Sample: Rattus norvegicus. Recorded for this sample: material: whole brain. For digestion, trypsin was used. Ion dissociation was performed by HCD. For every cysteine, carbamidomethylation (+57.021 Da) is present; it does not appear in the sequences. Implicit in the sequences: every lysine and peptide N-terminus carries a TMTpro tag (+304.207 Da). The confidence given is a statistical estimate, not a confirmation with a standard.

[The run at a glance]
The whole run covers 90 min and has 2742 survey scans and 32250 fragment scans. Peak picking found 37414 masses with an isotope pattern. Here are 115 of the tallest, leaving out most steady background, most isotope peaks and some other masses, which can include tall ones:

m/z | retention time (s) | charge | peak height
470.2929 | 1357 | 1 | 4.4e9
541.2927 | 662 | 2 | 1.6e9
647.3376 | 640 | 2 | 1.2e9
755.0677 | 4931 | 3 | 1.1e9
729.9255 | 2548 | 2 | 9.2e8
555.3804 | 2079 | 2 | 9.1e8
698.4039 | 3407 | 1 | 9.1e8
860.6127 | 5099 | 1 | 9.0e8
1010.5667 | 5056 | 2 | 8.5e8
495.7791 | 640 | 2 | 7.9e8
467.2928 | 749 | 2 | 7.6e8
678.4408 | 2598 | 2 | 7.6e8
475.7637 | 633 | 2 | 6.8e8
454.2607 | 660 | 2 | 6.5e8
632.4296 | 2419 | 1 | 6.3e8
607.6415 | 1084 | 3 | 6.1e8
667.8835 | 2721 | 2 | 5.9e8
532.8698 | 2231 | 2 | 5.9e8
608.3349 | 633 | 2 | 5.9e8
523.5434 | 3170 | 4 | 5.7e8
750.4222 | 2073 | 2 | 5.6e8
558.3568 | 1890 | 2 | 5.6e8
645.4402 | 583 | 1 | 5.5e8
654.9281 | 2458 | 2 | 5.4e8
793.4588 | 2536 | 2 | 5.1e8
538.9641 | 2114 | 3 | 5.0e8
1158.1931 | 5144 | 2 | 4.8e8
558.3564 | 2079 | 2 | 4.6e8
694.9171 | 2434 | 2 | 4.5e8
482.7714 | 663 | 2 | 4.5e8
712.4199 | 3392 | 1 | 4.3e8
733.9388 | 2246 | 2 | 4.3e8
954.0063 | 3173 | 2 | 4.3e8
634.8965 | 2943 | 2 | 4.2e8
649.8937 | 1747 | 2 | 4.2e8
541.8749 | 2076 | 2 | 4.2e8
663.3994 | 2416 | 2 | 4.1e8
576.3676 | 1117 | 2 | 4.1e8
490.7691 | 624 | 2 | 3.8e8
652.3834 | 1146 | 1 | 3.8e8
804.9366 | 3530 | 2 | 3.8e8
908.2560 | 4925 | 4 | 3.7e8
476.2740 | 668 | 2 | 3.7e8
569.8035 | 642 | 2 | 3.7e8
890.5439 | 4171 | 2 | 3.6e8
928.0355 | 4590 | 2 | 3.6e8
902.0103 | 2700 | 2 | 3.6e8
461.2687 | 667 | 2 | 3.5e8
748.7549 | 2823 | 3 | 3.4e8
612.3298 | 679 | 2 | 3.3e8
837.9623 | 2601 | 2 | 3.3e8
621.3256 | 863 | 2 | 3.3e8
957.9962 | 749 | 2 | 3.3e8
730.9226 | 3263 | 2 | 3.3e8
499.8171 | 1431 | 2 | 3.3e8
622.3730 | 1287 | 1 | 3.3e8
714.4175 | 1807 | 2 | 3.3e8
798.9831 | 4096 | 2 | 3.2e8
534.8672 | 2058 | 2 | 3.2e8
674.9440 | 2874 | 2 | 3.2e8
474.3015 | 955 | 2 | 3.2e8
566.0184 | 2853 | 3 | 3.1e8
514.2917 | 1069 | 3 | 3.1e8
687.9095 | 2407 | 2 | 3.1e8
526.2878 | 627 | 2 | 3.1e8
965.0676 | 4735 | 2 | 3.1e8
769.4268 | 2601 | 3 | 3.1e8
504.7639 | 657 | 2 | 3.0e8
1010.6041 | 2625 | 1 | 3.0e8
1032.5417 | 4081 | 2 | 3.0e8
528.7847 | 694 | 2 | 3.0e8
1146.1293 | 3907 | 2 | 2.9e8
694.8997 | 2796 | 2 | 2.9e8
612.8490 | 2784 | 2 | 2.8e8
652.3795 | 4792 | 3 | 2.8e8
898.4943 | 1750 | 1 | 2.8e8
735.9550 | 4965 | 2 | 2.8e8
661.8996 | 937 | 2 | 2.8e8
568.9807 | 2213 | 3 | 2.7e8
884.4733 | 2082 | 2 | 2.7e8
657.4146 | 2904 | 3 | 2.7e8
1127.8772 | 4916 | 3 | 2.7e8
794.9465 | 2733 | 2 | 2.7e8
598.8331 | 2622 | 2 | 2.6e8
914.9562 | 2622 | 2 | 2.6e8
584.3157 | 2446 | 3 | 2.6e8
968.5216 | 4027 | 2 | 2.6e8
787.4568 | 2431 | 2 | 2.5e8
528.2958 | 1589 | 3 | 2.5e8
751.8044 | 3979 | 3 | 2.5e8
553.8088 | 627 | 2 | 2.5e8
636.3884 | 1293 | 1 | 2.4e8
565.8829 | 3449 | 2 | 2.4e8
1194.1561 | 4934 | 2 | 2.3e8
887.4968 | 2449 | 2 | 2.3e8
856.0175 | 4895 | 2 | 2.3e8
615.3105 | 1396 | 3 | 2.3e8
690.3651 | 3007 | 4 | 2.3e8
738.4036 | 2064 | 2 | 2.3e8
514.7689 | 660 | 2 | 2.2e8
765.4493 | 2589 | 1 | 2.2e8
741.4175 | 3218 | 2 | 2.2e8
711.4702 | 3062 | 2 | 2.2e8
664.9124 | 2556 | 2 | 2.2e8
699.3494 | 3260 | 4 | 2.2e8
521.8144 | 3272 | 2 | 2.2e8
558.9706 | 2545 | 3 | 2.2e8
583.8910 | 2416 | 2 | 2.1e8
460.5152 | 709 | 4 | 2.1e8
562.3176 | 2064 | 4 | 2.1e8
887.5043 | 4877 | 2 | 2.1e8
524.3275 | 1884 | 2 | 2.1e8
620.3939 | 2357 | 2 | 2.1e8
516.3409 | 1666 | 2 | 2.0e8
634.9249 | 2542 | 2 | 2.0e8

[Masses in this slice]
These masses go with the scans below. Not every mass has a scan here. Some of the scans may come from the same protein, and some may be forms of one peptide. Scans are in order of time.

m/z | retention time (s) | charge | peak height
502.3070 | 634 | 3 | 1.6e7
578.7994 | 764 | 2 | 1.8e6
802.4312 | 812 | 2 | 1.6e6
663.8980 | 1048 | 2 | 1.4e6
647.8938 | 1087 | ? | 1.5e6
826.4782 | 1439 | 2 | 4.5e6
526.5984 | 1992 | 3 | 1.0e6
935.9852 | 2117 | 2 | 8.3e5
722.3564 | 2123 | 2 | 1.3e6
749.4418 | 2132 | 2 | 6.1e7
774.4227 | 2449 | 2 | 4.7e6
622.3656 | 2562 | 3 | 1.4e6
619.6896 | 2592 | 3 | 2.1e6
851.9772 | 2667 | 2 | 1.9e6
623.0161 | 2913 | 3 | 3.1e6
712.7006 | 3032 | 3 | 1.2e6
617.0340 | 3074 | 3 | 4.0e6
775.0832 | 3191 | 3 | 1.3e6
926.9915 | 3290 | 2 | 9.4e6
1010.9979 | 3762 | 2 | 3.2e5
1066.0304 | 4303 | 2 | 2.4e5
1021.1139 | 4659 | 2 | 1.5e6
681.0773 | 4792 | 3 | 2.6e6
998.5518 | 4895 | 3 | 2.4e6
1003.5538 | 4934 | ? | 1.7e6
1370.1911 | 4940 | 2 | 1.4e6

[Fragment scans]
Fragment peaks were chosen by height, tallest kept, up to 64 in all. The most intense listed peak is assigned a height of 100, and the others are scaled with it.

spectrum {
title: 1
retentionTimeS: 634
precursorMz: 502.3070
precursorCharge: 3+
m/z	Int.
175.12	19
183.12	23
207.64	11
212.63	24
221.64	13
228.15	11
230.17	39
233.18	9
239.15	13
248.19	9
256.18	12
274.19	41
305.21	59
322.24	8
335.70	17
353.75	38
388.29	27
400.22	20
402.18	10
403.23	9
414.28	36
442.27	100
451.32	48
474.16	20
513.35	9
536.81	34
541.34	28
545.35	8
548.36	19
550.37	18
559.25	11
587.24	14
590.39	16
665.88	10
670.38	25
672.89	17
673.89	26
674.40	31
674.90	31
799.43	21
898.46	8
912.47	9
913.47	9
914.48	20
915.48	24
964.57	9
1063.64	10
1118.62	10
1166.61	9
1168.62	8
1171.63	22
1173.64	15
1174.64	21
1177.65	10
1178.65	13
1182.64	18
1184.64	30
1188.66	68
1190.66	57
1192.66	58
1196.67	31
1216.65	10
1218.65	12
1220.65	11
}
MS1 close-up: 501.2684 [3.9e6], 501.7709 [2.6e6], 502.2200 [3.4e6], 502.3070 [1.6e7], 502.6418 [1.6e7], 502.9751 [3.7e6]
Assignments:
| m/z | ion |
|---|---|
| 451.32 | y1 +K |
| 353.75 | y3(2+) +VR |
| 964.57 | y5 +EE |
| 1063.64 | y6 +V |
| 442.27 | b1 +H |
| 221.64 | b1(2+) |
| 541.34 | b2 +V |
| 670.38 | b3 +E |
| 335.70 | b3(2+) |
| 799.43 | b4 +E |
| 400.22 | b4(2+) |
| 590.39 | y2-NH3 |
| 414.28 | a1 |
| 513.35 | a2 |
| 305.21 | intact tag |
Interpretation: HVEEVRK
Match confidence: secure, 98%
Source protein: Stathmin (Stmn1, P13668)

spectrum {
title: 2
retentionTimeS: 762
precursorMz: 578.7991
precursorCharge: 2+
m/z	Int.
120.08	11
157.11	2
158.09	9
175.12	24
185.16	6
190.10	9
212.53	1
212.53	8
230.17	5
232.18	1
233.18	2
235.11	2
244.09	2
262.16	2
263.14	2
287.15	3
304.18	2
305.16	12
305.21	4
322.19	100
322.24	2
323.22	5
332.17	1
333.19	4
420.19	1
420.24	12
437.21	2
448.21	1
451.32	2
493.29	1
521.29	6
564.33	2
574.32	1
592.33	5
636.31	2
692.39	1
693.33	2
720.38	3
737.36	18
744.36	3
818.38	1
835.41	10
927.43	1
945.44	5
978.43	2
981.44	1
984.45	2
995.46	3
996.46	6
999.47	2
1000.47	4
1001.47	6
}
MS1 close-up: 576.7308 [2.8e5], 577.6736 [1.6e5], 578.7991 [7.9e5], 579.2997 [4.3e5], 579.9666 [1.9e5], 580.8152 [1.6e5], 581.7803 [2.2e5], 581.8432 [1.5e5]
Assignments:
| m/z | ion |
|---|---|
| 175.12 | y1 +R |
| 322.19 | y2 +F |
| 437.21 | y3 +D |
| 636.31 | y5 +AQ |
| 737.36 | y6 +T |
| 420.24 | b1 +D |
| 521.29 | b2 +T |
| 592.33 | b3 +A |
| 720.38 | b4 +Q |
| 835.41 | b5 +D |
| 157.11 | y1-H2O |
| 158.09 | y1-NH3 |
| 304.18 | y2-H2O |
| 305.16 | y2-NH3 |
| 420.19 | y3-NH3 |
| 574.32 | b3-H2O |
| 818.38 | b5-NH3 |
| 493.29 | a2 |
| 564.33 | a3 |
| 692.39 | a4 |
| 244.09 | internal-QD |
| 120.08 | Imm-F |
| 305.21 | intact tag |
Interpretation: DTAQDFR
Match confidence: secure, 99%
Source protein: E3 ubiquitin-protein ligase TRIM35 (Trim35, Q5RKG6)

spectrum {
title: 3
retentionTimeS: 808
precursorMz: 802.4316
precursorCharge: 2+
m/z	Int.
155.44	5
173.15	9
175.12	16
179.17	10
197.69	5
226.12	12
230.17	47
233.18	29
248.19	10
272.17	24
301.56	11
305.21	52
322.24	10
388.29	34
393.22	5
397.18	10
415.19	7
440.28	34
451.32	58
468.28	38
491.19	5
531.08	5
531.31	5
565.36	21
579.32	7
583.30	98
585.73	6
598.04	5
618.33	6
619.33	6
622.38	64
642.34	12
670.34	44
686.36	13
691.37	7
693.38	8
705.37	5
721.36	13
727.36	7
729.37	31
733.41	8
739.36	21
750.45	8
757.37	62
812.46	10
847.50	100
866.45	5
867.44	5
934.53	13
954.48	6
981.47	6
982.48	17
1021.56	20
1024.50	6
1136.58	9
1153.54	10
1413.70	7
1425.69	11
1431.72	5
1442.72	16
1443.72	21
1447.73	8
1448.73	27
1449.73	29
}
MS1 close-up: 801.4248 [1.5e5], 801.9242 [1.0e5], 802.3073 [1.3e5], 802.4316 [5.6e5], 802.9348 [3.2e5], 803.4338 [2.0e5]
Assignments:
| m/z | ion |
|---|---|
| 451.32 | y1 +K |
| 565.36 | y2 +N |
| 622.38 | y3 +G |
| 750.45 | y4 +Q |
| 847.50 | y5 +P |
| 934.53 | y6 +S |
| 1021.56 | y7 +S |
| 1136.58 | y8 +D |
| 468.28 | b1 +Y |
| 583.30 | b2 +D |
| 670.34 | b3 +S |
| 757.37 | b4 +S |
| 982.48 | b6 +PQ |
| 1153.54 | b8 +GN |
| 733.41 | y4-NH3 |
| 739.36 | b4-H2O |
| 440.28 | a1 |
| 642.34 | a3 |
| 729.37 | a4 |
| 954.48 | a6 |
| 226.12 | internal-PQ |
| 397.18 | internal-PQGN |
| 305.21 | intact tag |
Interpretation: YDSSPQGNK
Match confidence: secure, 99%
Source protein: von Willebrand factor A domain-containing protein 5A (Vwa5al1, D4A1U8)

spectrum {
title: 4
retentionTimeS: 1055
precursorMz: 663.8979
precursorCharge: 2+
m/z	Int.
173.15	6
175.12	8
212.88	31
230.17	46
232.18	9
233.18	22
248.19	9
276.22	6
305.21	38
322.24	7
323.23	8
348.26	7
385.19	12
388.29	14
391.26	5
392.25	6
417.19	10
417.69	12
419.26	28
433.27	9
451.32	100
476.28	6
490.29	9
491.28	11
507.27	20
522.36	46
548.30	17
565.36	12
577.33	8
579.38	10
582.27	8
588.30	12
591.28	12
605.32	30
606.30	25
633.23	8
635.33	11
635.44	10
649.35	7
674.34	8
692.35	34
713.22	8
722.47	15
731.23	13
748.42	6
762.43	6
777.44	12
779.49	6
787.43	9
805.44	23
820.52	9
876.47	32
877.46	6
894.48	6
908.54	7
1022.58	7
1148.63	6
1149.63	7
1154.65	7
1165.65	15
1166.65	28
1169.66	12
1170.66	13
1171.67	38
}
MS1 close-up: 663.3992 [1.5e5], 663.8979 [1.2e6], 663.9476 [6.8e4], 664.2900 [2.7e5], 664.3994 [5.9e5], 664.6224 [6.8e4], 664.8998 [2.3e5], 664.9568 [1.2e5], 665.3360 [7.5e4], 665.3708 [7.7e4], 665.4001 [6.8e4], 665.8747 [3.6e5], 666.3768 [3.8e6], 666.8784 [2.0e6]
Assignments:
| m/z | ion |
|---|---|
| 451.32 | y1 +K |
| 522.36 | y2 +A |
| 635.44 | y3 +I |
| 722.47 | y4 +S |
| 908.54 | y6 +GE |
| 419.26 | b1 +N |
| 476.28 | b2 +G |
| 605.32 | b3 +E |
| 692.35 | b4 +S |
| 805.44 | b5 +I |
| 876.47 | b6 +A |
| 588.30 | b3-NH3 |
| 674.34 | b4-H2O |
| 787.43 | b5-H2O |
| 391.26 | a1 |
| 577.33 | a3 |
| 777.44 | a5 |
| 305.21 | intact tag |
Interpretation: NGESIAK
Match confidence: probable, 90%
Source protein: Potassium voltage-gated channel subfamily B member 1 (Kcnb1, P15387)

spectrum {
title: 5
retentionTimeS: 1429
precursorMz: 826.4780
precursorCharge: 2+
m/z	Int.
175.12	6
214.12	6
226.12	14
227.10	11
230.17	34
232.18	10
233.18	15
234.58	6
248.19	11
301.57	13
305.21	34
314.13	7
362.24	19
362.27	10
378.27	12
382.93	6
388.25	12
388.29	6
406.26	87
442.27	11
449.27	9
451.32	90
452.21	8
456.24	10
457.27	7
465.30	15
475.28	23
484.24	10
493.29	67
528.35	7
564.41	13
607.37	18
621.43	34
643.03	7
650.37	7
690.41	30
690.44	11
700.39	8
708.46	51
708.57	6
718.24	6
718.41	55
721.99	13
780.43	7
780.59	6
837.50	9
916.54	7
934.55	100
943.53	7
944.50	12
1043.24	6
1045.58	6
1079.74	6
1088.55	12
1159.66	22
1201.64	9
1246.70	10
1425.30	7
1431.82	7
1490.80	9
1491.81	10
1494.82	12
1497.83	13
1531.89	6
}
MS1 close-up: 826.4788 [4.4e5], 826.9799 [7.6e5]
Assignments:
| m/z | ion |
|---|---|
| 451.32 | y1 +K |
| 564.41 | y2 +I |
| 621.43 | y3 +G |
| 708.46 | y4 +S |
| 837.50 | y5 +E |
| 934.55 | y6 +P |
| 1159.66 | y8 +PQ |
| 1246.70 | y9 +S |
| 406.26 | b1 +T |
| 493.29 | b2 +S |
| 718.41 | b4 +PQ |
| 944.50 | b6 +PE |
| 1088.55 | b8 +SG |
| 1201.64 | b9 +I |
| 690.44 | y4-H2O |
| 916.54 | y6-H2O |
| 1045.58 | y7-NH3 |
| 475.28 | b2-H2O |
| 700.39 | b4-H2O |
| 378.27 | a1 |
| 465.30 | a2 |
| 690.41 | a4 |
| 226.12 | internal-PQ |
| 227.10 | internal-PE |
| 314.13 | internal-PES |
| 452.21 | internal-PQPE |
| 484.24 | internal-PESGI |
| 305.21 | intact tag |
Interpretation: TSPQPESGIK
Match confidence: secure, 99%
Source protein: RILP-like protein 1 (Rilpl1, D3ZUQ0)

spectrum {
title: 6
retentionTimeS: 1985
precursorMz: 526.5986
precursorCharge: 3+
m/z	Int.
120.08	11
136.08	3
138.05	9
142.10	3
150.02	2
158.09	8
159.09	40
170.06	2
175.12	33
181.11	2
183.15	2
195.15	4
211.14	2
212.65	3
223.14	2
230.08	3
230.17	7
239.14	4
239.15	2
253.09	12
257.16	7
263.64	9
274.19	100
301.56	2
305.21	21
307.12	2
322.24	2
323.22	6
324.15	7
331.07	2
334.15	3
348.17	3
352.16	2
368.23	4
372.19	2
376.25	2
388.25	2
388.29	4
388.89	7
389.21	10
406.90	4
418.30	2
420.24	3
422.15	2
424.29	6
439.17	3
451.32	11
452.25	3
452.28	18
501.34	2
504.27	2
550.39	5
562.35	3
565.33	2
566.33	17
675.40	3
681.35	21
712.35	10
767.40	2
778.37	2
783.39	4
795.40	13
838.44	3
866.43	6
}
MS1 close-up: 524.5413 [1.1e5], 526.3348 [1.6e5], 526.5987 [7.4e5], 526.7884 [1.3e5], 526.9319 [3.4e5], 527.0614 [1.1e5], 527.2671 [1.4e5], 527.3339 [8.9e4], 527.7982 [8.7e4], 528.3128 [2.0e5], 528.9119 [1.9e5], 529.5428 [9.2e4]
Assignments:
| m/z | ion |
|---|---|
| 175.12 | y1 +R |
| 274.19 | y2 +V |
| 389.21 | y3 +D |
| 263.64 | y4(2+) +H |
| 712.35 | y5 +W |
| 783.39 | y6 +A |
| 452.28 | b1 +F |
| 566.33 | b2 +N |
| 681.35 | b3 +D |
| 795.40 | b4 +N |
| 866.43 | b5 +A |
| 158.09 | y1-NH3 |
| 257.16 | y2-NH3 |
| 372.19 | y3-NH3 |
| 348.17 | y5-NH3(2+) |
| 778.37 | b4-NH3 |
| 424.29 | a1 |
| 767.40 | a4 |
| 838.44 | a5 |
| 230.08 | internal-ND |
| 253.09 | internal-HD |
| 324.15 | internal-WH |
| 352.16 | internal-HDV |
| 439.17 | internal-WHD |
| 120.08 | Imm-F |
| 159.09 | Imm-W |
| 305.21 | intact tag |
Interpretation: FNDNAWHDVR
Match confidence: secure, 99%
Source protein: Neurexin-2 (Nrxn2, Q63374)

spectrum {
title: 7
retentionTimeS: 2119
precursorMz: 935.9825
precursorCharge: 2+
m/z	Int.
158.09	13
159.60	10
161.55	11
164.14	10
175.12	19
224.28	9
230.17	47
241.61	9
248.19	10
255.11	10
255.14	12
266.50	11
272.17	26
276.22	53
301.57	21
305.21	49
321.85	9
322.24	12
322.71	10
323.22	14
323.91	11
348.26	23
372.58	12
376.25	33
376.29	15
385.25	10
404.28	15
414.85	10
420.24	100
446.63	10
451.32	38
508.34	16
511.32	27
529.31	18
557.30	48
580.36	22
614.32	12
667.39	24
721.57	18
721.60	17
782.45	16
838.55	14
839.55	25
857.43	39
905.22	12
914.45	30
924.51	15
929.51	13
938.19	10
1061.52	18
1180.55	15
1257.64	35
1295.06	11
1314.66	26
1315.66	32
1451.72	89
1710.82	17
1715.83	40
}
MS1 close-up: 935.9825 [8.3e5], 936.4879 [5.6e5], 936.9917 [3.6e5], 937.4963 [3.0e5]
Assignments:
| m/z | ion |
|---|---|
| 175.12 | y1 +R |
| 272.17 | y2 +P |
| 385.25 | y3 +L |
| 857.43 | y7 |
| 914.45 | y8 +G |
| 1061.52 | y9 +F |
| 1257.64 | y11 +PV |
| 1314.66 | y12 +G |
| 1451.72 | y13 +H |
| 420.24 | b1 +D |
| 557.30 | b2 +H |
| 614.32 | b3 +G |
| 158.09 | y1-NH3 |
| 255.14 | y2-NH3 |
| 529.31 | a2 |
| 305.21 | intact tag |
| 1315.66 | y12+i |
Interpretation: DHGPVFGPCSQLPR
Match confidence: secure, 99%
Source protein: Retinaldehyde-binding protein 1 (Rlbp1, A6JC48)

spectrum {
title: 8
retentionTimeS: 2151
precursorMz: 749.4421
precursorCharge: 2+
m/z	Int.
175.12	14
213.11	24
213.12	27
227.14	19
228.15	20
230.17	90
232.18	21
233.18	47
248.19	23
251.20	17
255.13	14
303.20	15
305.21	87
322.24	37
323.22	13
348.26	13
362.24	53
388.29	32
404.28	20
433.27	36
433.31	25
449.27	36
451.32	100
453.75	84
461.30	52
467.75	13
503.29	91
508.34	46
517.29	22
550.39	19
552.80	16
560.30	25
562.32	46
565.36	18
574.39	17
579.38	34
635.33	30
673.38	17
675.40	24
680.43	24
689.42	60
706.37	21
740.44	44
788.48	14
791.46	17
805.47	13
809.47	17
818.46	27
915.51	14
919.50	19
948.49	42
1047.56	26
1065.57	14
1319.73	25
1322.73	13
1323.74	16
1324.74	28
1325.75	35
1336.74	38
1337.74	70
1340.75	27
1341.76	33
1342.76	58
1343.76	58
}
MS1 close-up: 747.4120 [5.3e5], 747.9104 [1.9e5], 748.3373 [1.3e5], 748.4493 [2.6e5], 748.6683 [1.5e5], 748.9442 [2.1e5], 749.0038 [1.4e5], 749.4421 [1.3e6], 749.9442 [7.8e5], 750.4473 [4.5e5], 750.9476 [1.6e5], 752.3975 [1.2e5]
Assignments:
| m/z | ion |
|---|---|
| 451.32 | y1 +K |
| 508.34 | y2 +G |
| 579.38 | y3 +A |
| 680.43 | y4 +T |
| 809.47 | y5 +E |
| 362.24 | b1 +G |
| 461.30 | b2 +V |
| 574.39 | b3 +L |
| 689.42 | b4 +D |
| 818.46 | b5 +E |
| 919.50 | b6 +T |
| 1047.56 | b8 +AG |
| 791.46 | y5-H2O |
| 433.31 | a2 |
| 740.44 | precursor-H2O(2+) |
| 305.21 | intact tag |
Interpretation: GVLDETAGK
Match confidence: secure, 99%
Source protein: Interferon-gamma-inducible GTPase Ifggd2 protein (Irgm2, J7P1Z1)

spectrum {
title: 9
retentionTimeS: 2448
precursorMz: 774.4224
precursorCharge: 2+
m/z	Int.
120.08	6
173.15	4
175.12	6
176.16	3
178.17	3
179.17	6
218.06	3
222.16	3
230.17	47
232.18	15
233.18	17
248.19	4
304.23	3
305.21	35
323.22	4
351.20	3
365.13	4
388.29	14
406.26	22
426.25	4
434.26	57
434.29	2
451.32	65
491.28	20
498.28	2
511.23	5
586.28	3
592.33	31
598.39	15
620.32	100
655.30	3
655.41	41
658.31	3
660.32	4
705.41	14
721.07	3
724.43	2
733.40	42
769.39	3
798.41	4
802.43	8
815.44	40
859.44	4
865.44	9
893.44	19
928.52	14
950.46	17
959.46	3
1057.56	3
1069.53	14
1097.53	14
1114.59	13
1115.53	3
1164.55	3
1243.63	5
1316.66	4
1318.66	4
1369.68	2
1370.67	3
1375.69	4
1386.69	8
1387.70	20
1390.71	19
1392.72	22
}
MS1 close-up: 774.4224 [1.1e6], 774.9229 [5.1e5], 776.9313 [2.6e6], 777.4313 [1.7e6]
Assignments:
| m/z | ion |
|---|---|
| 451.32 | y1 +K |
| 598.39 | y2 +F |
| 655.41 | y3 +G |
| 815.44 | y4 +C |
| 928.52 | y5 +I |
| 1057.56 | y6 +E |
| 1114.59 | y7 +G |
| 434.26 | b1 +E |
| 491.28 | b2 +G |
| 620.32 | b3 +E |
| 733.40 | b4 +I |
| 893.44 | b5 +C |
| 950.46 | b6 +G |
| 1097.53 | b7 +F |
| 434.29 | y1-NH3 |
| 798.41 | y4-NH3 |
| 406.26 | a1 |
| 592.33 | a3 |
| 705.41 | a4 |
| 865.44 | a5 |
| 1069.53 | a7 |
| 218.06 | internal-CG |
| 365.13 | internal-CGF |
| 120.08 | Imm-F |
| 305.21 | intact tag |
Interpretation: EGEICGFK
Match confidence: secure, 99%
Source protein: Calsyntenin-1 (Clstn1, A6IUB8)

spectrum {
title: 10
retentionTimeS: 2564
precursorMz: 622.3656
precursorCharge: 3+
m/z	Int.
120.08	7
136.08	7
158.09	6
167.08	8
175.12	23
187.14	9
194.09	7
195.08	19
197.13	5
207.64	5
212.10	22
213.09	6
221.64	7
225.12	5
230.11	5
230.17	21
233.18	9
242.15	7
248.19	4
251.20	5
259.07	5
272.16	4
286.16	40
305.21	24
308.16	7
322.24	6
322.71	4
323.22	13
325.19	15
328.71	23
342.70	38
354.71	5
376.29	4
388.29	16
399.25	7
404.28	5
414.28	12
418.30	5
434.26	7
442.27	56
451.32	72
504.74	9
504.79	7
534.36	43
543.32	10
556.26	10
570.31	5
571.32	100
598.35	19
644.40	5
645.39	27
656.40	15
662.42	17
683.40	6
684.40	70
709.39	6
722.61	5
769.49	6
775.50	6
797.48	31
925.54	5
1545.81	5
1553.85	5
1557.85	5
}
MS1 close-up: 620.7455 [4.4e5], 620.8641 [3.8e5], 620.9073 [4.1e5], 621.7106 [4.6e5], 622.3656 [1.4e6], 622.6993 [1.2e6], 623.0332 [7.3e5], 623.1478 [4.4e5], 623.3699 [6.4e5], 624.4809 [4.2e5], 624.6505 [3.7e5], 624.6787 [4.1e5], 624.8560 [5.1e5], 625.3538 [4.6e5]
Assignments:
| m/z | ion |
|---|---|
| 451.32 | y1 +K |
| 598.35 | y2 +M(ox) |
| 442.27 | b1 +H |
| 221.64 | b1(2+) |
| 571.32 | b2 +E |
| 286.16 | b2(2+) |
| 684.40 | b3 +I |
| 342.70 | b3(2+) |
| 797.48 | b4 +I |
| 399.25 | b4(2+) |
| 925.54 | b5 +Q |
| 534.36 | y2-CH4SO |
| 662.42 | y3-CH4SO |
| 709.39 | y3-NH3 |
| 775.50 | y4-CH4SO |
| 504.79 | b6-H2O(2+) |
| 414.28 | a1 |
| 543.32 | a2 |
| 656.40 | a3 |
| 769.49 | a4 |
| 212.10 | internal-QT-H2O |
| 230.11 | internal-QT |
| 242.15 | internal-IQ |
| 305.21 | intact tag |
Interpretation: HEIIQTLQM(ox)K
Match confidence: secure, 99%
Source protein: Methanethiol oxidase (Selenbp1, Q8VIF7)

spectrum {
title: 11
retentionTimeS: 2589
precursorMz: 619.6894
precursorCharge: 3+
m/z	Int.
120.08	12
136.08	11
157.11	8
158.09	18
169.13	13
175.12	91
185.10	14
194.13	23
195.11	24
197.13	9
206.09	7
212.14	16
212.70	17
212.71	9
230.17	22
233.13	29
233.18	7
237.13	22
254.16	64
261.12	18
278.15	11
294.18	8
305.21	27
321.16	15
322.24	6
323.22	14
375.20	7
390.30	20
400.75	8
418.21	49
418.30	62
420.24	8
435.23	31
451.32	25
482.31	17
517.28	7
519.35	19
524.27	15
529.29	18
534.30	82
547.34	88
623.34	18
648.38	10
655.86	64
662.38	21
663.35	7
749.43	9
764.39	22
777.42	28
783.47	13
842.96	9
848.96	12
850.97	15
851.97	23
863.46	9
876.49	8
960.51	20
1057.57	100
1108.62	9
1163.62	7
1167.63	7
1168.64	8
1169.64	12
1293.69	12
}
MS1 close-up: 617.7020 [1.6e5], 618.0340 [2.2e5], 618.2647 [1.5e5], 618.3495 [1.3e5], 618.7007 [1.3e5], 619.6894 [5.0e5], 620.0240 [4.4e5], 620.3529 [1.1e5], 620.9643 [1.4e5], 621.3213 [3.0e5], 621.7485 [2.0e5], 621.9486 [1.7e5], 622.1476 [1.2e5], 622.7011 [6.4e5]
Assignments:
| m/z | ion |
|---|---|
| 175.12 | y1 +R |
| 435.23 | y3 +PY |
| 534.30 | y4 +V |
| 663.35 | y5 +E |
| 764.39 | y6 +T |
| 863.46 | y7 +V |
| 960.51 | y8 +P |
| 1057.57 | y9 +P |
| 529.29 | y9(2+) |
| 655.86 | y11(2+) +PR |
| 418.30 | b1 +L |
| 547.34 | b2 +E |
| 400.75 | b4(2+) +PR |
| 662.38 | b9(2+) |
| 157.11 | y1-H2O |
| 158.09 | y1-NH3 |
| 321.16 | y2-NH3 |
| 418.21 | y3-NH3 |
| 517.28 | y4-NH3 |
| 1293.69 | y11-NH3 |
| 783.47 | b4-NH3 |
| 390.30 | a1 |
| 519.35 | a2 |
| 169.13 | internal-PV-CO |
| 195.11 | internal-PP |
| 197.13 | internal-PV |
| 233.13 | internal-PY-CO |
| 254.16 | internal-PR |
| 261.12 | internal-PY |
| 294.18 | internal-PPV |
| 524.27 | internal-PPVTE |
| 623.34 | internal-PPVTEV |
| 648.38 | internal-PRPPVT |
| 136.08 | Imm-Y |
| 305.21 | intact tag |
Interpretation: LEPRPPVTEVPYR
Match confidence: secure, 99%
Source protein: Septin-9 (Septin9, Q9QZR6)

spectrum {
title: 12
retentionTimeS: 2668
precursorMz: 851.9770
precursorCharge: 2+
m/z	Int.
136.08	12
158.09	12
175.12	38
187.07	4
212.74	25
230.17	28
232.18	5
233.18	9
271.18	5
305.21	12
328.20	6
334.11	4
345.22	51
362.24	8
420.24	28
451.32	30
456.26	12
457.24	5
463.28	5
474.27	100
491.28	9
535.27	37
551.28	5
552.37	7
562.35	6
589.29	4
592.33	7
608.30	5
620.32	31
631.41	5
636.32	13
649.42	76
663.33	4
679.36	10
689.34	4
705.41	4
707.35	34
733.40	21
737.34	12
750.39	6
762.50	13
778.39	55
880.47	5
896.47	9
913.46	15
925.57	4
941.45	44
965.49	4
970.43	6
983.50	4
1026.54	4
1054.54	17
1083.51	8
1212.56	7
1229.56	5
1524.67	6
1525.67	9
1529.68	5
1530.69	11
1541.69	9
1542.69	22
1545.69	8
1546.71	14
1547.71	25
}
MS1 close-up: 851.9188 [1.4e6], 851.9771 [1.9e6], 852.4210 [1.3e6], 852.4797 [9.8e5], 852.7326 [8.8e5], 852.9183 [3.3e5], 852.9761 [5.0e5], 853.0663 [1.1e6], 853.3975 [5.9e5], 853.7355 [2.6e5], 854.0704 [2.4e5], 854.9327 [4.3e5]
Assignments:
| m/z | ion |
|---|---|
| 451.32 | y1 +K |
| 552.37 | y2 +T |
| 649.42 | y3 +P |
| 762.50 | y4 +L |
| 925.57 | y5 +Y |
| 463.28 | y5(2+) |
| 420.24 | b1 +D |
| 535.27 | b2 +D |
| 636.32 | b3 +T |
| 707.35 | b4 +A |
| 778.39 | b5 +A |
| 941.45 | b6 +Y |
| 1054.54 | b7 +L |
| 631.41 | y3-H2O |
| 689.34 | b4-H2O |
| 679.36 | a4 |
| 750.39 | a5 |
| 913.46 | a6 |
| 1026.54 | a7 |
| 136.08 | Imm-Y |
| 305.21 | intact tag |
Interpretation: DDTAAYLPTK
Match confidence: secure, 99%
Source protein: HEAT repeat containing 5B (Heatr5b, A0ABK0LGW6)

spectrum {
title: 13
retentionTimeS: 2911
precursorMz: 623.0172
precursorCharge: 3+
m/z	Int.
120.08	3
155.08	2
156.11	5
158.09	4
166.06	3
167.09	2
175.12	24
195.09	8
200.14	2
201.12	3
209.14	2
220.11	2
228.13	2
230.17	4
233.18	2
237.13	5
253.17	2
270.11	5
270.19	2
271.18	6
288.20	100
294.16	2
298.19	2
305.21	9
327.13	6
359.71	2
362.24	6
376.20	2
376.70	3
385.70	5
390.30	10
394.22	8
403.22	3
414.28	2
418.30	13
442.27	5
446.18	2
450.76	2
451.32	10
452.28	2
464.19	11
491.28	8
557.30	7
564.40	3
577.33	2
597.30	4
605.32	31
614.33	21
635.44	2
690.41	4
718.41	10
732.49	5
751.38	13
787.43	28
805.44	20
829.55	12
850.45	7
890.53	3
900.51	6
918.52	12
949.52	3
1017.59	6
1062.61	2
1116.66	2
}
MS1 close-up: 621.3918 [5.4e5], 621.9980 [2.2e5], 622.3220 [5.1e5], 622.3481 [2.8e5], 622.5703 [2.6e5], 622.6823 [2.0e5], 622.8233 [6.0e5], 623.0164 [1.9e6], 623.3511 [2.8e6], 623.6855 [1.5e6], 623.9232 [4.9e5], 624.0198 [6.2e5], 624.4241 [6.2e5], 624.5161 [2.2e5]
Assignments:
| m/z | ion |
|---|---|
| 175.12 | y1 +R |
| 288.20 | y2 +I |
| 557.30 | y5 +PGD |
| 614.33 | y6 +G |
| 751.38 | y7 +H |
| 376.20 | y7(2+) |
| 850.45 | y8 +V |
| 949.52 | y9 +V |
| 1062.61 | y10 +L |
| 362.24 | b1 +G |
| 491.28 | b2 +E |
| 605.32 | b3 +N |
| 718.41 | b4 +L |
| 805.44 | b5 +S |
| 918.52 | b6 +L |
| 1017.59 | b7 +V |
| 1116.66 | b8 +V |
| 158.09 | y1-NH3 |
| 270.19 | y2-H2O |
| 271.18 | y2-NH3 |
| 597.30 | y6-NH3 |
| 787.43 | b5-H2O |
| 900.51 | b6-H2O |
| 577.33 | a3 |
| 690.41 | a4 |
| 890.53 | a6 |
| 155.08 | internal-GP |
| 167.09 | internal-HG-CO |
| 195.09 | internal-HG |
| 200.14 | internal-NL-CO |
| 201.12 | internal-LS |
| 209.14 | internal-VH-CO |
| 228.13 | internal-NL |
| 237.13 | internal-VH |
| 270.11 | internal-PGD |
| 294.16 | internal-VHG |
| 327.13 | internal-GPGD |
| 305.21 | intact tag |
Interpretation: GENLSLVVHGPGDIR
Match confidence: secure, 99%
Source protein: Sorbitol dehydrogenase (Sord, P27867)

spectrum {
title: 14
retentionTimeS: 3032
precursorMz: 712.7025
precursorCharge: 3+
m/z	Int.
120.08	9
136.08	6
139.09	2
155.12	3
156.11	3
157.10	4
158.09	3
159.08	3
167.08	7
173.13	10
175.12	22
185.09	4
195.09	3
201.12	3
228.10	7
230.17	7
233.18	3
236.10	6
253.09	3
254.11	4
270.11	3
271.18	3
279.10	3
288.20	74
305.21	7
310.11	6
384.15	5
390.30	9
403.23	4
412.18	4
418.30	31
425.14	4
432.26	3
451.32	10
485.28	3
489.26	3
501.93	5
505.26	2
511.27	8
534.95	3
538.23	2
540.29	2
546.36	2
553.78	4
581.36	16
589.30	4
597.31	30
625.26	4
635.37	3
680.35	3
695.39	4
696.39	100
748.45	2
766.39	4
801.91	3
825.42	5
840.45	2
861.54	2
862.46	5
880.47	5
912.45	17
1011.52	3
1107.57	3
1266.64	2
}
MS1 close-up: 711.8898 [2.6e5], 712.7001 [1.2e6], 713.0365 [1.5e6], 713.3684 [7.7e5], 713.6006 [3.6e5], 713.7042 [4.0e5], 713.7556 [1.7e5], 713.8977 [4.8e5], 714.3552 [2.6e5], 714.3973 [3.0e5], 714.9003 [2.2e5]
Assignments:
| m/z | ion |
|---|---|
| 175.12 | y1 +R |
| 288.20 | y2 +I |
| 403.23 | y3 +D |
| 540.29 | y4 +H |
| 597.31 | y5 +G |
| 825.42 | y7 +LD |
| 912.45 | y8 +S |
| 1011.52 | y9 +V |
| 418.30 | b1 +L |
| 581.36 | b2 +Y |
| 696.39 | b3 +D |
| 880.47 | b5 +PS |
| 158.09 | y1-NH3 |
| 271.18 | y2-NH3 |
| 862.46 | b5-H2O |
| 1107.57 | b8-H2O |
| 390.30 | a1 |
| 157.10 | internal-PS-CO |
| 159.08 | internal-GT |
| 167.08 | internal-PS-H2O |
| 173.13 | internal-TV-CO |
| 185.09 | internal-PS |
| 195.09 | internal-GH |
| 201.12 | internal-TV |
| 253.09 | internal-HD |
| 279.10 | internal-YD |
| 310.11 | internal-DGH |
| 425.14 | internal-DGHD |
| 136.08 | Imm-Y |
| 305.21 | intact tag |
Interpretation: LYDPSSGTVSLDGHDIR
Match confidence: secure, 99%
Source protein: ATP-binding cassette sub-family B member 10, mitochondrial (Abcb10, Q5FVL8)

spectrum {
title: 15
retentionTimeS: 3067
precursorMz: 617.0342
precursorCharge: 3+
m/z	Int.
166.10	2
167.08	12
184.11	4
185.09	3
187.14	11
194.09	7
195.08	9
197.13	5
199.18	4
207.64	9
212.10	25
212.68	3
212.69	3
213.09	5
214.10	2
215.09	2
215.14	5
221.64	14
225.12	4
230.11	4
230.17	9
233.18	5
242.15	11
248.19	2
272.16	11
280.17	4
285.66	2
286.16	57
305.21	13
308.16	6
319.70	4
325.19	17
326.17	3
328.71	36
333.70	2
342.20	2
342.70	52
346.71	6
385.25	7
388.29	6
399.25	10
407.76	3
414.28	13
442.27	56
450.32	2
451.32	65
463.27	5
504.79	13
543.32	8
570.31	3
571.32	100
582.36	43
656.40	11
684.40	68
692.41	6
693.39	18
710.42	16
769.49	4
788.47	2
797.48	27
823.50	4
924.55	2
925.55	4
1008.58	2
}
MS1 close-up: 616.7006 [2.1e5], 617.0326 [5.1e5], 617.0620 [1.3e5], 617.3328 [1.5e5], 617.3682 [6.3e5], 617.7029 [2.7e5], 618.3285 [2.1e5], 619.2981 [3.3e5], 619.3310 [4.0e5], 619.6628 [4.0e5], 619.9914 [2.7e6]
Relative to scan 10, the neutral mass is about 15.99 Da lighter. Shared peaks include scan 10's b2, b2(2+), b3, b3(2+), b4, b4(2+), b5 and y1. Shifted by that mass: that scan's y2 to 582.36.
Assignments:
| m/z | ion |
|---|---|
| 451.32 | y1 +K |
| 582.36 | y2 +M |
| 710.42 | y3 +Q |
| 823.50 | y4 +L |
| 924.55 | y5 +T |
| 442.27 | b1 +H |
| 221.64 | b1(2+) |
| 571.32 | b2 +E |
| 286.16 | b2(2+) |
| 684.40 | b3 +I |
| 342.70 | b3(2+) |
| 797.48 | b4 +I |
| 399.25 | b4(2+) |
| 925.55 | b5 +Q |
| 463.27 | b5(2+) |
| 692.41 | y3-H2O |
| 693.39 | y3-NH3 |
| 333.70 | b3-H2O(2+) |
| 1008.58 | b6-H2O |
| 504.79 | b6-H2O(2+) |
| 414.28 | a1 |
| 543.32 | a2 |
| 656.40 | a3 |
| 769.49 | a4 |
| 187.14 | internal-TL-CO |
| 197.13 | internal-TL-H2O |
| 212.10 | internal-QT-H2O |
| 215.14 | internal-TL |
| 230.11 | internal-QT |
| 242.15 | internal-IQ |
| 305.21 | intact tag |
Interpretation: HEIIQTLQMK
Match confidence: secure, 99%
Source protein: Methanethiol oxidase (Selenbp1, Q8VIF7)

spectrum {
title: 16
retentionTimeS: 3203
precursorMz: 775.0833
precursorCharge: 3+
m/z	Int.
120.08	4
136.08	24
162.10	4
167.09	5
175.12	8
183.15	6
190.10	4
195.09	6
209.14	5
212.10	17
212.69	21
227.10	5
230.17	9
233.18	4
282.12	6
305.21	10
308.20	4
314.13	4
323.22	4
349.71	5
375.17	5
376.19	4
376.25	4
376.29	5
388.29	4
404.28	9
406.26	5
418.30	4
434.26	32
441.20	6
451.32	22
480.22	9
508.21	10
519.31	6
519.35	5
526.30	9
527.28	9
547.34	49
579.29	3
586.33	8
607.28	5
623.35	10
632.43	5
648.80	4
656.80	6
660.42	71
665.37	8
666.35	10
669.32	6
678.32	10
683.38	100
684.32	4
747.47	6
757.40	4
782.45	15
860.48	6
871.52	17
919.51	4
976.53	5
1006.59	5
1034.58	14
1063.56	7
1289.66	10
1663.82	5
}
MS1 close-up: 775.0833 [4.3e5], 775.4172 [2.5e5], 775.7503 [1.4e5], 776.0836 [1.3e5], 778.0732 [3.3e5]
Assignments:
| m/z | ion |
|---|---|
| 175.12 | y1 +R |
| 376.19 | y4 +SGG |
| 586.33 | y6 +PL |
| 683.38 | y7 +P |
| 782.45 | y8 +V |
| 919.51 | y9 +H |
| 976.53 | y10 +G |
| 1063.56 | y11 +S |
| 1289.66 | y13 +PE |
| 1663.82 | y16 +PNY |
| 434.26 | b1 +E |
| 547.34 | b2 +I |
| 660.42 | b3 +L |
| 871.52 | b5 +PN |
| 1034.58 | b6 +Y |
| 665.37 | y7-H2O |
| 666.35 | y7-NH3 |
| 406.26 | a1 |
| 519.35 | a2 |
| 632.43 | a3 |
| 1006.59 | a6 |
| 167.09 | internal-GH-CO |
| 195.09 | internal-GH |
| 212.10 | internal-PN |
| 227.10 | internal-PE |
| 282.12 | internal-SGH |
| 308.20 | internal-PPL |
| 314.13 | internal-PES |
| 375.17 | internal-PNY |
| 508.21 | internal-PESGH |
| 607.28 | internal-PESGHV |
| 136.08 | Imm-Y |
| 305.21 | intact tag |
Interpretation: EILPNYPESGHVPPLSGGR
Match confidence: secure, 99%
Source protein: Nidogen-2 (Nid2, B5DFC9)

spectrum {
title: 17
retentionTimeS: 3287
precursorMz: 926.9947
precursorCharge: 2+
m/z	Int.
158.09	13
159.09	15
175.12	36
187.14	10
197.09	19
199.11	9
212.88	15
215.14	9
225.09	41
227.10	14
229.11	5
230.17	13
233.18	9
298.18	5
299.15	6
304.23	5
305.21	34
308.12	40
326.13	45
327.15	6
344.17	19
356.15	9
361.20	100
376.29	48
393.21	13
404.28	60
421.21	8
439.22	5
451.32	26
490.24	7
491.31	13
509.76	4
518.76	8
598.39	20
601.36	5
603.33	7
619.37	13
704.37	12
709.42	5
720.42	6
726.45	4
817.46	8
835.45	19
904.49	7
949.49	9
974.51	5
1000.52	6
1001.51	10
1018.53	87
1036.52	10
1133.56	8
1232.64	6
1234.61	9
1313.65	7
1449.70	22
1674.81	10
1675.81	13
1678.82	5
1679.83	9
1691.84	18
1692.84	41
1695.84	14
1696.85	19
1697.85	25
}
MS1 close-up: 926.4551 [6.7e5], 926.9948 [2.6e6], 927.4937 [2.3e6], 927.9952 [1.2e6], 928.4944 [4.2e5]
Assignments:
| m/z | ion |
|---|---|
| 175.12 | y1 +R |
| 361.20 | y2 +W |
| 490.24 | y3 +E |
| 603.33 | y4 +L |
| 704.37 | y5 +T |
| 817.46 | y6 +I |
| 904.49 | y7 +S |
| 1018.53 | y8 +N |
| 1133.56 | y9 +D |
| 1234.61 | y10 +T |
| 1449.70 | y12 +SQ |
| 404.28 | b1 +V |
| 491.31 | b2 +S |
| 619.37 | b3 +Q |
| 720.42 | b4 +T |
| 835.45 | b5 +D |
| 949.49 | b6 +N |
| 1036.52 | b7 +S |
| 158.09 | y1-NH3 |
| 344.17 | y2-NH3 |
| 1000.52 | y8-H2O |
| 1001.51 | y8-NH3 |
| 601.36 | b3-H2O |
| 1232.64 | b9-H2O |
| 376.29 | a1 |
| 187.14 | internal-IT-CO |
| 215.14 | internal-IT |
| 159.09 | Imm-W |
| 305.21 | intact tag |
Interpretation: VSQTDNSITLEWR
Match confidence: probable, 90%
Source protein: Tenascin (Tnc, A0A8I6ARC1)

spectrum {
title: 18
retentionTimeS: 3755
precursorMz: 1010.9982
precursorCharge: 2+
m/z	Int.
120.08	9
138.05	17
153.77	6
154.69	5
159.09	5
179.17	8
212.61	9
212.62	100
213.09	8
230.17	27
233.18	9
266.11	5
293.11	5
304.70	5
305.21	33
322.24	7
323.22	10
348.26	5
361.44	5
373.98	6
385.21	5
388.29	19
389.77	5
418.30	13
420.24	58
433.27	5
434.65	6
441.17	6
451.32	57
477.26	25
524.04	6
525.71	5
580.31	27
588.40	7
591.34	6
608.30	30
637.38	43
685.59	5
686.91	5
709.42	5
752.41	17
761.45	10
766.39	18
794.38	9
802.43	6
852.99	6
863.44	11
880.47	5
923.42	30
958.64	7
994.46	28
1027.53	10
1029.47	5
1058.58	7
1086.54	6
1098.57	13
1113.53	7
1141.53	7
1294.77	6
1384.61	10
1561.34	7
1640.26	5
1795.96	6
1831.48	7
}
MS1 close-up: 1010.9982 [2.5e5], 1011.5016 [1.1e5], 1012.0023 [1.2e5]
Assignments:
| m/z | ion |
|---|---|
| 451.32 | y1 +K |
| 637.38 | y3 +GE |
| 752.41 | y4 +D |
| 880.47 | y5 +Q |
| 1027.53 | y6 +F |
| 1098.57 | y7 +A |
| 420.24 | b1 +D |
| 477.26 | b2 +G |
| 608.30 | b3 +M |
| 794.38 | b4 +W |
| 923.42 | b5 +E |
| 994.46 | b6 +A |
| 1141.53 | b7 +F |
| 1384.61 | b9 +QD |
| 863.44 | y5-NH3 |
| 580.31 | a3 |
| 766.39 | a4 |
| 1113.53 | a7 |
| 120.08 | Imm-F |
| 159.09 | Imm-W |
| 305.21 | intact tag |
Interpretation: DGMWEAFQDGEK
Match confidence: secure, 99%
Source protein: Neuronal pentraxin-2 (Nptx2, P97738)

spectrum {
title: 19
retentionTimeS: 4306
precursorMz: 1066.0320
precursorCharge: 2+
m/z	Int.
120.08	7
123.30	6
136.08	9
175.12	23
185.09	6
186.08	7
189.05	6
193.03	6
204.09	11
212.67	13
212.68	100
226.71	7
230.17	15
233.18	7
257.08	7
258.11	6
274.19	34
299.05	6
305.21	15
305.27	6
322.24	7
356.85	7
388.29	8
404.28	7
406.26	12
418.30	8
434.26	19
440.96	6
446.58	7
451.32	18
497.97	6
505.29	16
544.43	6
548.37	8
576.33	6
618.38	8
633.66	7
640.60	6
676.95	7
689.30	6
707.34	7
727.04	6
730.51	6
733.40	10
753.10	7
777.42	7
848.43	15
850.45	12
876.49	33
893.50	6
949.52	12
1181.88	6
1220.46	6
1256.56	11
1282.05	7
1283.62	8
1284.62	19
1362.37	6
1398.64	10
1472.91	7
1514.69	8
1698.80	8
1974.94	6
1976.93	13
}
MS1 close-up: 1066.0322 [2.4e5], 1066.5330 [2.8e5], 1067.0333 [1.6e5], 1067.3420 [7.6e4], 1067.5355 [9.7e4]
Assignments:
| m/z | ion |
|---|---|
| 175.12 | y1 +R |
| 274.19 | y2 +V |
| 777.42 | y7 |
| 876.49 | y8 +V |
| 1283.62 | y11 +YED |
| 1398.64 | y12 +D |
| 434.26 | b1 +E |
| 505.29 | b2 +A |
| 618.38 | b3 +L |
| 733.40 | b4 +D |
| 848.43 | b5 +D |
| 406.26 | a1 |
| 120.08 | Imm-F |
| 136.08 | Imm-Y |
| 305.21 | intact tag |
Interpretation: EALDDYEDVGFIGEVR
Match confidence: secure, 99%
Source protein: Dickkopf-related protein 3 (Q9ES33)

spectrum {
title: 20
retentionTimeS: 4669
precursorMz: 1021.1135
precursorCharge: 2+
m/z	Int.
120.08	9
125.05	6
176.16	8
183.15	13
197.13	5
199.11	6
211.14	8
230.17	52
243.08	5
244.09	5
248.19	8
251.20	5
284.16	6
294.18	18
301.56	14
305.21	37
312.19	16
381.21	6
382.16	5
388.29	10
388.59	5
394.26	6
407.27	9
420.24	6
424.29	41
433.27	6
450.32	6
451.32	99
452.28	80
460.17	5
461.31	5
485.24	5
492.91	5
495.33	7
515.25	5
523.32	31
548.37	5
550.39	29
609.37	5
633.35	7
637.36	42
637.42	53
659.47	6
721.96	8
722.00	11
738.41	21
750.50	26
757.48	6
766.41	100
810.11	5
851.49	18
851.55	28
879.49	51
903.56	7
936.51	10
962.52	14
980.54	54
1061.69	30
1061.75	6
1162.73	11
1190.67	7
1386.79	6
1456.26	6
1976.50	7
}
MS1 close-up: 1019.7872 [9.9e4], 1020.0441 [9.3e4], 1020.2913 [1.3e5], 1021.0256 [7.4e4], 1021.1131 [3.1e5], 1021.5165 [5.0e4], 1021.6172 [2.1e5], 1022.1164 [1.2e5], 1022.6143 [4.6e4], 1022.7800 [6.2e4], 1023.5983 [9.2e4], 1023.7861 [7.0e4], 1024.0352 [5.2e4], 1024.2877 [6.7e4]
Assignments:
| m/z | ion |
|---|---|
| 451.32 | y1 +K |
| 550.39 | y2 +V |
| 637.42 | y3 +S |
| 750.50 | y4 +I |
| 851.55 | y5 +T |
| 1061.69 | y7 +PI |
| 1162.73 | y8 +T |
| 452.28 | b1 +F |
| 523.32 | b2 +A |
| 637.36 | b3 +N |
| 766.41 | b4 +E |
| 879.49 | b5 +I |
| 980.54 | b6 +T |
| 1190.67 | b8 +PI |
| 962.52 | b6-H2O |
| 1386.79 | b10-H2O |
| 424.29 | a1 |
| 495.33 | a2 |
| 609.37 | a3 |
| 738.41 | a4 |
| 851.49 | a5 |
| 183.15 | internal-PI-CO |
| 199.11 | internal-TP |
| 211.14 | internal-PI |
| 244.09 | internal-NE |
| 294.18 | internal-ITP-H2O |
| 312.19 | internal-ITP |
| 120.08 | Imm-F |
| 305.21 | intact tag |
Interpretation: FANEITPITISVK
Match confidence: secure, 99%
Source protein: Acetyl-CoA acetyltransferase, mitochondrial (Acat1, P17764)

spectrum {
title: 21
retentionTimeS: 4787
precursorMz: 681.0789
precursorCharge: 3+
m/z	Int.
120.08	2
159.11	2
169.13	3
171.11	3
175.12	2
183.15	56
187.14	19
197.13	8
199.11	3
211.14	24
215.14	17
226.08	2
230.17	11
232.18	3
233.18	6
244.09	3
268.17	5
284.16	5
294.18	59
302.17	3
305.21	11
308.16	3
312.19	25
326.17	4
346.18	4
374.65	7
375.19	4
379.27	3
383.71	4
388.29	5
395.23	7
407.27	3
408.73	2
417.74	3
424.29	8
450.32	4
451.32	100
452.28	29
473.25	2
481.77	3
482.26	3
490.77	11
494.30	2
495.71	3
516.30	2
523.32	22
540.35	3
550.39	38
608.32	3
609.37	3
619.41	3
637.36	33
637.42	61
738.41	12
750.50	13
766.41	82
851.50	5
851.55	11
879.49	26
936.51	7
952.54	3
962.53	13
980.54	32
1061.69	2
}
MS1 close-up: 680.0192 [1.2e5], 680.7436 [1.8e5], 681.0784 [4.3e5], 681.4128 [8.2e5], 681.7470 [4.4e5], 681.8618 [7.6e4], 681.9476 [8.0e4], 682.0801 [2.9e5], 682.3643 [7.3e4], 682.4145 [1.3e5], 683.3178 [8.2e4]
The same neutral mass as scan 20, in a different charge state, but 2 min later. The peaks in common include scan 20's b5, b6, y1, y2, y3, y4, y5 and y7.
Assignments:
| m/z | ion |
|---|---|
| 451.32 | y1 +K |
| 550.39 | y2 +V |
| 637.42 | y3 +S |
| 750.50 | y4 +I |
| 851.55 | y5 +T |
| 1061.69 | y7 +PI |
| 452.28 | b1 +F |
| 523.32 | b2 +A |
| 637.36 | b3 +N |
| 766.41 | b4 +E |
| 879.49 | b5 +I |
| 980.54 | b6 +T |
| 619.41 | y3-H2O |
| 962.53 | b6-H2O |
| 424.29 | a1 |
| 609.37 | a3 |
| 738.41 | a4 |
| 851.50 | a5 |
| 952.54 | a6 |
| 171.11 | internal-TP-CO |
| 183.15 | internal-PI-CO |
| 187.14 | internal-IT-CO |
| 197.13 | internal-IT-H2O |
| 199.11 | internal-TP |
| 211.14 | internal-PI |
| 215.14 | internal-IT |
| 226.08 | internal-NE-H2O |
| 244.09 | internal-NE |
| 284.16 | internal-TIS-H2O |
| 294.18 | internal-ITP-H2O |
| 302.17 | internal-TIS |
| 312.19 | internal-ITP |
| 120.08 | Imm-F |
| 305.21 | intact tag |
Interpretation: FANEITPITISVK
Match confidence: secure, 99%
Source protein: Acetyl-CoA acetyltransferase, mitochondrial (Acat1, P17764)

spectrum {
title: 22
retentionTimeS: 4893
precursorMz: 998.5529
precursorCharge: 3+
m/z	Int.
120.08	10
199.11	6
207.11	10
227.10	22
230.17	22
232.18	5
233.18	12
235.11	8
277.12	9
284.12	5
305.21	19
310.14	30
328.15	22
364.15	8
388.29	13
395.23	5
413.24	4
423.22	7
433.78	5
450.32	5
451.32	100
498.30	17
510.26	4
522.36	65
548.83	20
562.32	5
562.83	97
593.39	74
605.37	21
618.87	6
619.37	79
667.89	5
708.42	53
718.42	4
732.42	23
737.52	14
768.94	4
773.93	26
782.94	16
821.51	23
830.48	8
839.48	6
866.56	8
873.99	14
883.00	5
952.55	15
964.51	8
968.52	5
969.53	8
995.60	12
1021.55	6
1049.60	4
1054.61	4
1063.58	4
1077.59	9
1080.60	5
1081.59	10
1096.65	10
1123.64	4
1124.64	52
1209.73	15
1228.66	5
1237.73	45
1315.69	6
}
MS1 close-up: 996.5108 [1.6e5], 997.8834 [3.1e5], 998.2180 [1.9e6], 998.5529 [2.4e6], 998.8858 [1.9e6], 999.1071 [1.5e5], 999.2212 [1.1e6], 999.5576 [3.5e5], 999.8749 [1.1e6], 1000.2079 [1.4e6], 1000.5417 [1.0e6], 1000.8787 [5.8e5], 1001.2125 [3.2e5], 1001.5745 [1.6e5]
Assignments:
| m/z | ion |
|---|---|
| 451.32 | y1 +K |
| 522.36 | y2 +A |
| 593.39 | y3 +A |
| 708.42 | y4 +D |
| 821.51 | y5 +L |
| 952.55 | y6 +M |
| 1081.59 | y7 +E |
| 1228.66 | y8 +F |
| 1315.69 | y9 +S |
| 737.52 | b1 +K |
| 866.56 | b2 +E |
| 433.78 | b2(2+) |
| 995.60 | b3 +E |
| 498.30 | b3(2+) |
| 1124.64 | b4 +E |
| 562.83 | b4(2+) |
| 1237.73 | b5 +I |
| 619.37 | b5(2+) |
| 667.89 | b6(2+) +P |
| 732.42 | b7(2+) +E |
| 782.94 | b8(2+) +T |
| 839.48 | b9(2+) +I |
| 883.00 | b10(2+) +S |
| 1063.58 | y7-H2O |
| 773.93 | b8-H2O(2+) |
| 830.48 | b9-H2O(2+) |
| 873.99 | b10-H2O(2+) |
| 1096.65 | a4 |
| 1209.73 | a5 |
| 199.11 | internal-PE-CO |
| 207.11 | internal-SF-CO |
| 227.10 | internal-PE |
| 235.11 | internal-SF |
| 277.12 | internal-FE |
| 310.14 | internal-PET-H2O |
| 328.15 | internal-PET |
| 364.15 | internal-SFE |
| 120.08 | Imm-F |
| 305.21 | intact tag |
Interpretation: KEEEIPETISFEMLDAAK picked at isotope +1
Match confidence: probable, 90%

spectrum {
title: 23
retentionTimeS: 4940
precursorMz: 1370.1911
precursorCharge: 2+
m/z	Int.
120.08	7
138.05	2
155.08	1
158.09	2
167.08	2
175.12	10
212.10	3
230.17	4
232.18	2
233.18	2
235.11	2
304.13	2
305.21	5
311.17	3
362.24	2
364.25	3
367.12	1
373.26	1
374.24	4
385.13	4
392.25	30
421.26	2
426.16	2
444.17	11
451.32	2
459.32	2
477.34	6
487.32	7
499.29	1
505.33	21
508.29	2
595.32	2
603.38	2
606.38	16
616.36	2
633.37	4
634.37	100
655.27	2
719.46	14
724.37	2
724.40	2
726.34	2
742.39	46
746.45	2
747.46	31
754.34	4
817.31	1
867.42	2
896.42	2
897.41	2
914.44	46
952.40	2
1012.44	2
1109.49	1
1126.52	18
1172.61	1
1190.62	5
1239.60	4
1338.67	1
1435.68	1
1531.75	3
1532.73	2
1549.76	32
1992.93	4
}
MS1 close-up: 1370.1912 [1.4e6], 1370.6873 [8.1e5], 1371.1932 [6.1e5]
Assignments:
| m/z | ion |
|---|---|
| 175.12 | y1 +R |
| 421.26 | y3 +FV |
| 508.29 | y4 +S |
| 595.32 | y5 +S |
| 742.39 | y6 +F |
| 914.44 | y8 +GD |
| 1126.52 | y10 +PD |
| 1239.60 | y11 +I |
| 1338.67 | y12 +V |
| 1549.76 | y14 +PN |
| 1992.93 | y19 |
| 392.25 | b1 +S |
| 505.33 | b2 +L |
| 634.37 | b3 +E |
| 747.46 | b4 +I |
| 1190.62 | b9 |
| 158.09 | y1-NH3 |
| 724.37 | y6-H2O |
| 896.42 | y8-H2O |
| 897.41 | y8-NH3 |
| 1012.44 | y9-NH3 |
| 1109.49 | y10-NH3 |
| 1435.68 | y13-NH3 |
| 1531.75 | y14-H2O |
| 1532.73 | y14-NH3 |
| 487.32 | b2-H2O |
| 616.36 | b3-H2O |
| 1172.61 | b9-H2O |
| 364.25 | a1 |
| 477.34 | a2 |
| 606.38 | a3 |
| 719.46 | a4 |
| 155.08 | internal-PG |
| 212.10 | internal-PN |
| 235.11 | internal-FS |
| 311.17 | internal-PNV |
| 385.13 | internal-PDGD |
| 444.17 | internal-PGSSD |
| 120.08 | Imm-F |
| 305.21 | intact tag |
Interpretation: SLEIPGSSDPNVIPDGDFSSFVR
Match confidence: secure, 99%
Source protein: Complement C4 (C4, P08649)

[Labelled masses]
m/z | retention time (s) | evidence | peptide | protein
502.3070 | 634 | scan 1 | HVEEVRK | Stmn1
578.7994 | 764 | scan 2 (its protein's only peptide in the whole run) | DTAQDFR | Trim35 (rests on one peptide)
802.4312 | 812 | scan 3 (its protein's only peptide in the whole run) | YDSSPQGNK | Vwa5al1 (rests on one peptide)
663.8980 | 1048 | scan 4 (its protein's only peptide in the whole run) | NGESIAK | Kcnb1 (rests on one peptide)
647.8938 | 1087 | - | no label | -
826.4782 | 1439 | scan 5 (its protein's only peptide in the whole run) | TSPQPESGIK | Rilpl1 (rests on one peptide)
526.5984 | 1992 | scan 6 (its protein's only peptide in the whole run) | FNDNAWHDVR | Nrxn2 (rests on one peptide)
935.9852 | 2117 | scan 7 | DHGPVFGPCSQLPR | Rlbp1
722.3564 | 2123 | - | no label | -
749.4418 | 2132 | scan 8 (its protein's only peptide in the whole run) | GVLDETAGK | Irgm2 (rests on one peptide)
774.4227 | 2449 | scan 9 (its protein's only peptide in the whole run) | EGEICGFK | Clstn1 (rests on one peptide)
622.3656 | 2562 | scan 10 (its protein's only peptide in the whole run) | HEIIQTLQM(ox)K | Selenbp1 (rests on one peptide)
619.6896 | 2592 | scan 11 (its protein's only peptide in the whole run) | LEPRPPVTEVPYR | Septin9 (rests on one peptide)
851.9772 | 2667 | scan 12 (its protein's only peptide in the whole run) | DDTAAYLPTK | Heatr5b (rests on one peptide)
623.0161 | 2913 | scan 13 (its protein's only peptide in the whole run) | GENLSLVVHGPGDIR | Sord (rests on one peptide)
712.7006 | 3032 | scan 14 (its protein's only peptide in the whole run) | LYDPSSGTVSLDGHDIR | Abcb10 (rests on one peptide)
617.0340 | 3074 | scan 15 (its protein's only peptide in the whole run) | HEIIQTLQMK | Selenbp1 (rests on one peptide)
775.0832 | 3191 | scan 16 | EILPNYPESGHVPPLSGGR | Nid2
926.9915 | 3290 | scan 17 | VSQTDNSITLEWR | Tnc
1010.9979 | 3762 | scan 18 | DGMWEAFQDGEK | Nptx2
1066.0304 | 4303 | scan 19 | EALDDYEDVGFIGEVR | Dickkopf-related protein 3 (Q9ES33)
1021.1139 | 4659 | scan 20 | FANEITPITISVK | Acat1
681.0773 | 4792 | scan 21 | FANEITPITISVK | Acat1
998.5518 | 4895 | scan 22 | KEEEIPETISFEMLDAAK picked at isotope +1 | -
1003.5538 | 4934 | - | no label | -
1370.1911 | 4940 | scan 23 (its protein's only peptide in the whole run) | SLEIPGSSDPNVIPDGDFSSFVR | C4 (rests on one peptide)